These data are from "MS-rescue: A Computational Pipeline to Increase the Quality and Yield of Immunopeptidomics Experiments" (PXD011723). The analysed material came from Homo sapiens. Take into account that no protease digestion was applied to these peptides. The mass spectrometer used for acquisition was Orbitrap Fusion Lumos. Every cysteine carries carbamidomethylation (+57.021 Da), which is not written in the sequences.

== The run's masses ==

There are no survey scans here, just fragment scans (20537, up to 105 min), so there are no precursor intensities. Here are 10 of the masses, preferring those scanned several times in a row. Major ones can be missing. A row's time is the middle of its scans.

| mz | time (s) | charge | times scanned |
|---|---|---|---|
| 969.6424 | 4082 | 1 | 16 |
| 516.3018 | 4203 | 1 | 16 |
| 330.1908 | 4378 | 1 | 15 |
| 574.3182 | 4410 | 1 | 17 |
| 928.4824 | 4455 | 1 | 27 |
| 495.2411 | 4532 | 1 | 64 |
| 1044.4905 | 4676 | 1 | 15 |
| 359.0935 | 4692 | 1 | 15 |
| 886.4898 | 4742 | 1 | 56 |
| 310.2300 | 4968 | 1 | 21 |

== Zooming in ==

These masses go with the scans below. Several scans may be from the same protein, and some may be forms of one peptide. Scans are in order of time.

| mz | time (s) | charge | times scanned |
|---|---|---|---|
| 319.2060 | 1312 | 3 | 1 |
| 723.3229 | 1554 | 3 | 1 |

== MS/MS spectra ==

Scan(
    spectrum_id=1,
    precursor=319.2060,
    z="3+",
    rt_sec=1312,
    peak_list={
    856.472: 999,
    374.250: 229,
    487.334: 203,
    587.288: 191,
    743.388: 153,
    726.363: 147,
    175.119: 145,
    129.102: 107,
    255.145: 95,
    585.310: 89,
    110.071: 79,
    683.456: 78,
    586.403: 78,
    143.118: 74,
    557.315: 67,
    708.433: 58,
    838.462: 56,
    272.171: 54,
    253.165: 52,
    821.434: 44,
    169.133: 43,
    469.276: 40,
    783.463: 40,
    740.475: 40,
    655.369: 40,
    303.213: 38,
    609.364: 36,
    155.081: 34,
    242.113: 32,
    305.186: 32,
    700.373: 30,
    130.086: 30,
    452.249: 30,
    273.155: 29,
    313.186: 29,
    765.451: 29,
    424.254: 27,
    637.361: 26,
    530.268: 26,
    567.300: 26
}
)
Ions assigned: 175.119 is y1 | 242.113 is int. SGP | 255.145 is b3-H2O | 273.155 is b3 | 303.213 is y2 | 374.250 is y3 | 452.249 is b5-NH3 | 469.276 is b5 | 487.334 is y4 | 586.403 is y5 | 683.456 is y6 | 740.475 is y7
Assignment: KSGPVIAKR (99%)
Source protein: Formin-binding protein 4 (FNBP4, Q8N3X1)

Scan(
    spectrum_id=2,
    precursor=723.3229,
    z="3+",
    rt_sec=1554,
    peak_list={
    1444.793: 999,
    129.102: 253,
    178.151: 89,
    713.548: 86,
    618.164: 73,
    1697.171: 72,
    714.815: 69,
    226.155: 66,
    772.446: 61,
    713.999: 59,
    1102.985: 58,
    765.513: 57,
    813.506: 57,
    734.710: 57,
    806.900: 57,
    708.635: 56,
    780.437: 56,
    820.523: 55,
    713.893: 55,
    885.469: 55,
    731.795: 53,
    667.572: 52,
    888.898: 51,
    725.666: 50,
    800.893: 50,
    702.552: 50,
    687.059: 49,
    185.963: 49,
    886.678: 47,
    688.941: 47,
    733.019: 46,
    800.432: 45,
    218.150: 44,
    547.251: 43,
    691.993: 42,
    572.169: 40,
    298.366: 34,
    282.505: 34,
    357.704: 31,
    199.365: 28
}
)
Ions assigned: none
Assignment: unassigned

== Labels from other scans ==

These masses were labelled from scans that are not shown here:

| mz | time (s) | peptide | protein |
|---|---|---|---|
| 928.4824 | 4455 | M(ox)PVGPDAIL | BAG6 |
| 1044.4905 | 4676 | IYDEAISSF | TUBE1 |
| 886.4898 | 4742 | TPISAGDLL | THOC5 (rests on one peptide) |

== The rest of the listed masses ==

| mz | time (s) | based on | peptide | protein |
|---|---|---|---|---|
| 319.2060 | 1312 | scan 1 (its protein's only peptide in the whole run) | KSGPVIAKR | FNBP4 (rests on one peptide) |
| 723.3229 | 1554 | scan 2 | unassigned | - |
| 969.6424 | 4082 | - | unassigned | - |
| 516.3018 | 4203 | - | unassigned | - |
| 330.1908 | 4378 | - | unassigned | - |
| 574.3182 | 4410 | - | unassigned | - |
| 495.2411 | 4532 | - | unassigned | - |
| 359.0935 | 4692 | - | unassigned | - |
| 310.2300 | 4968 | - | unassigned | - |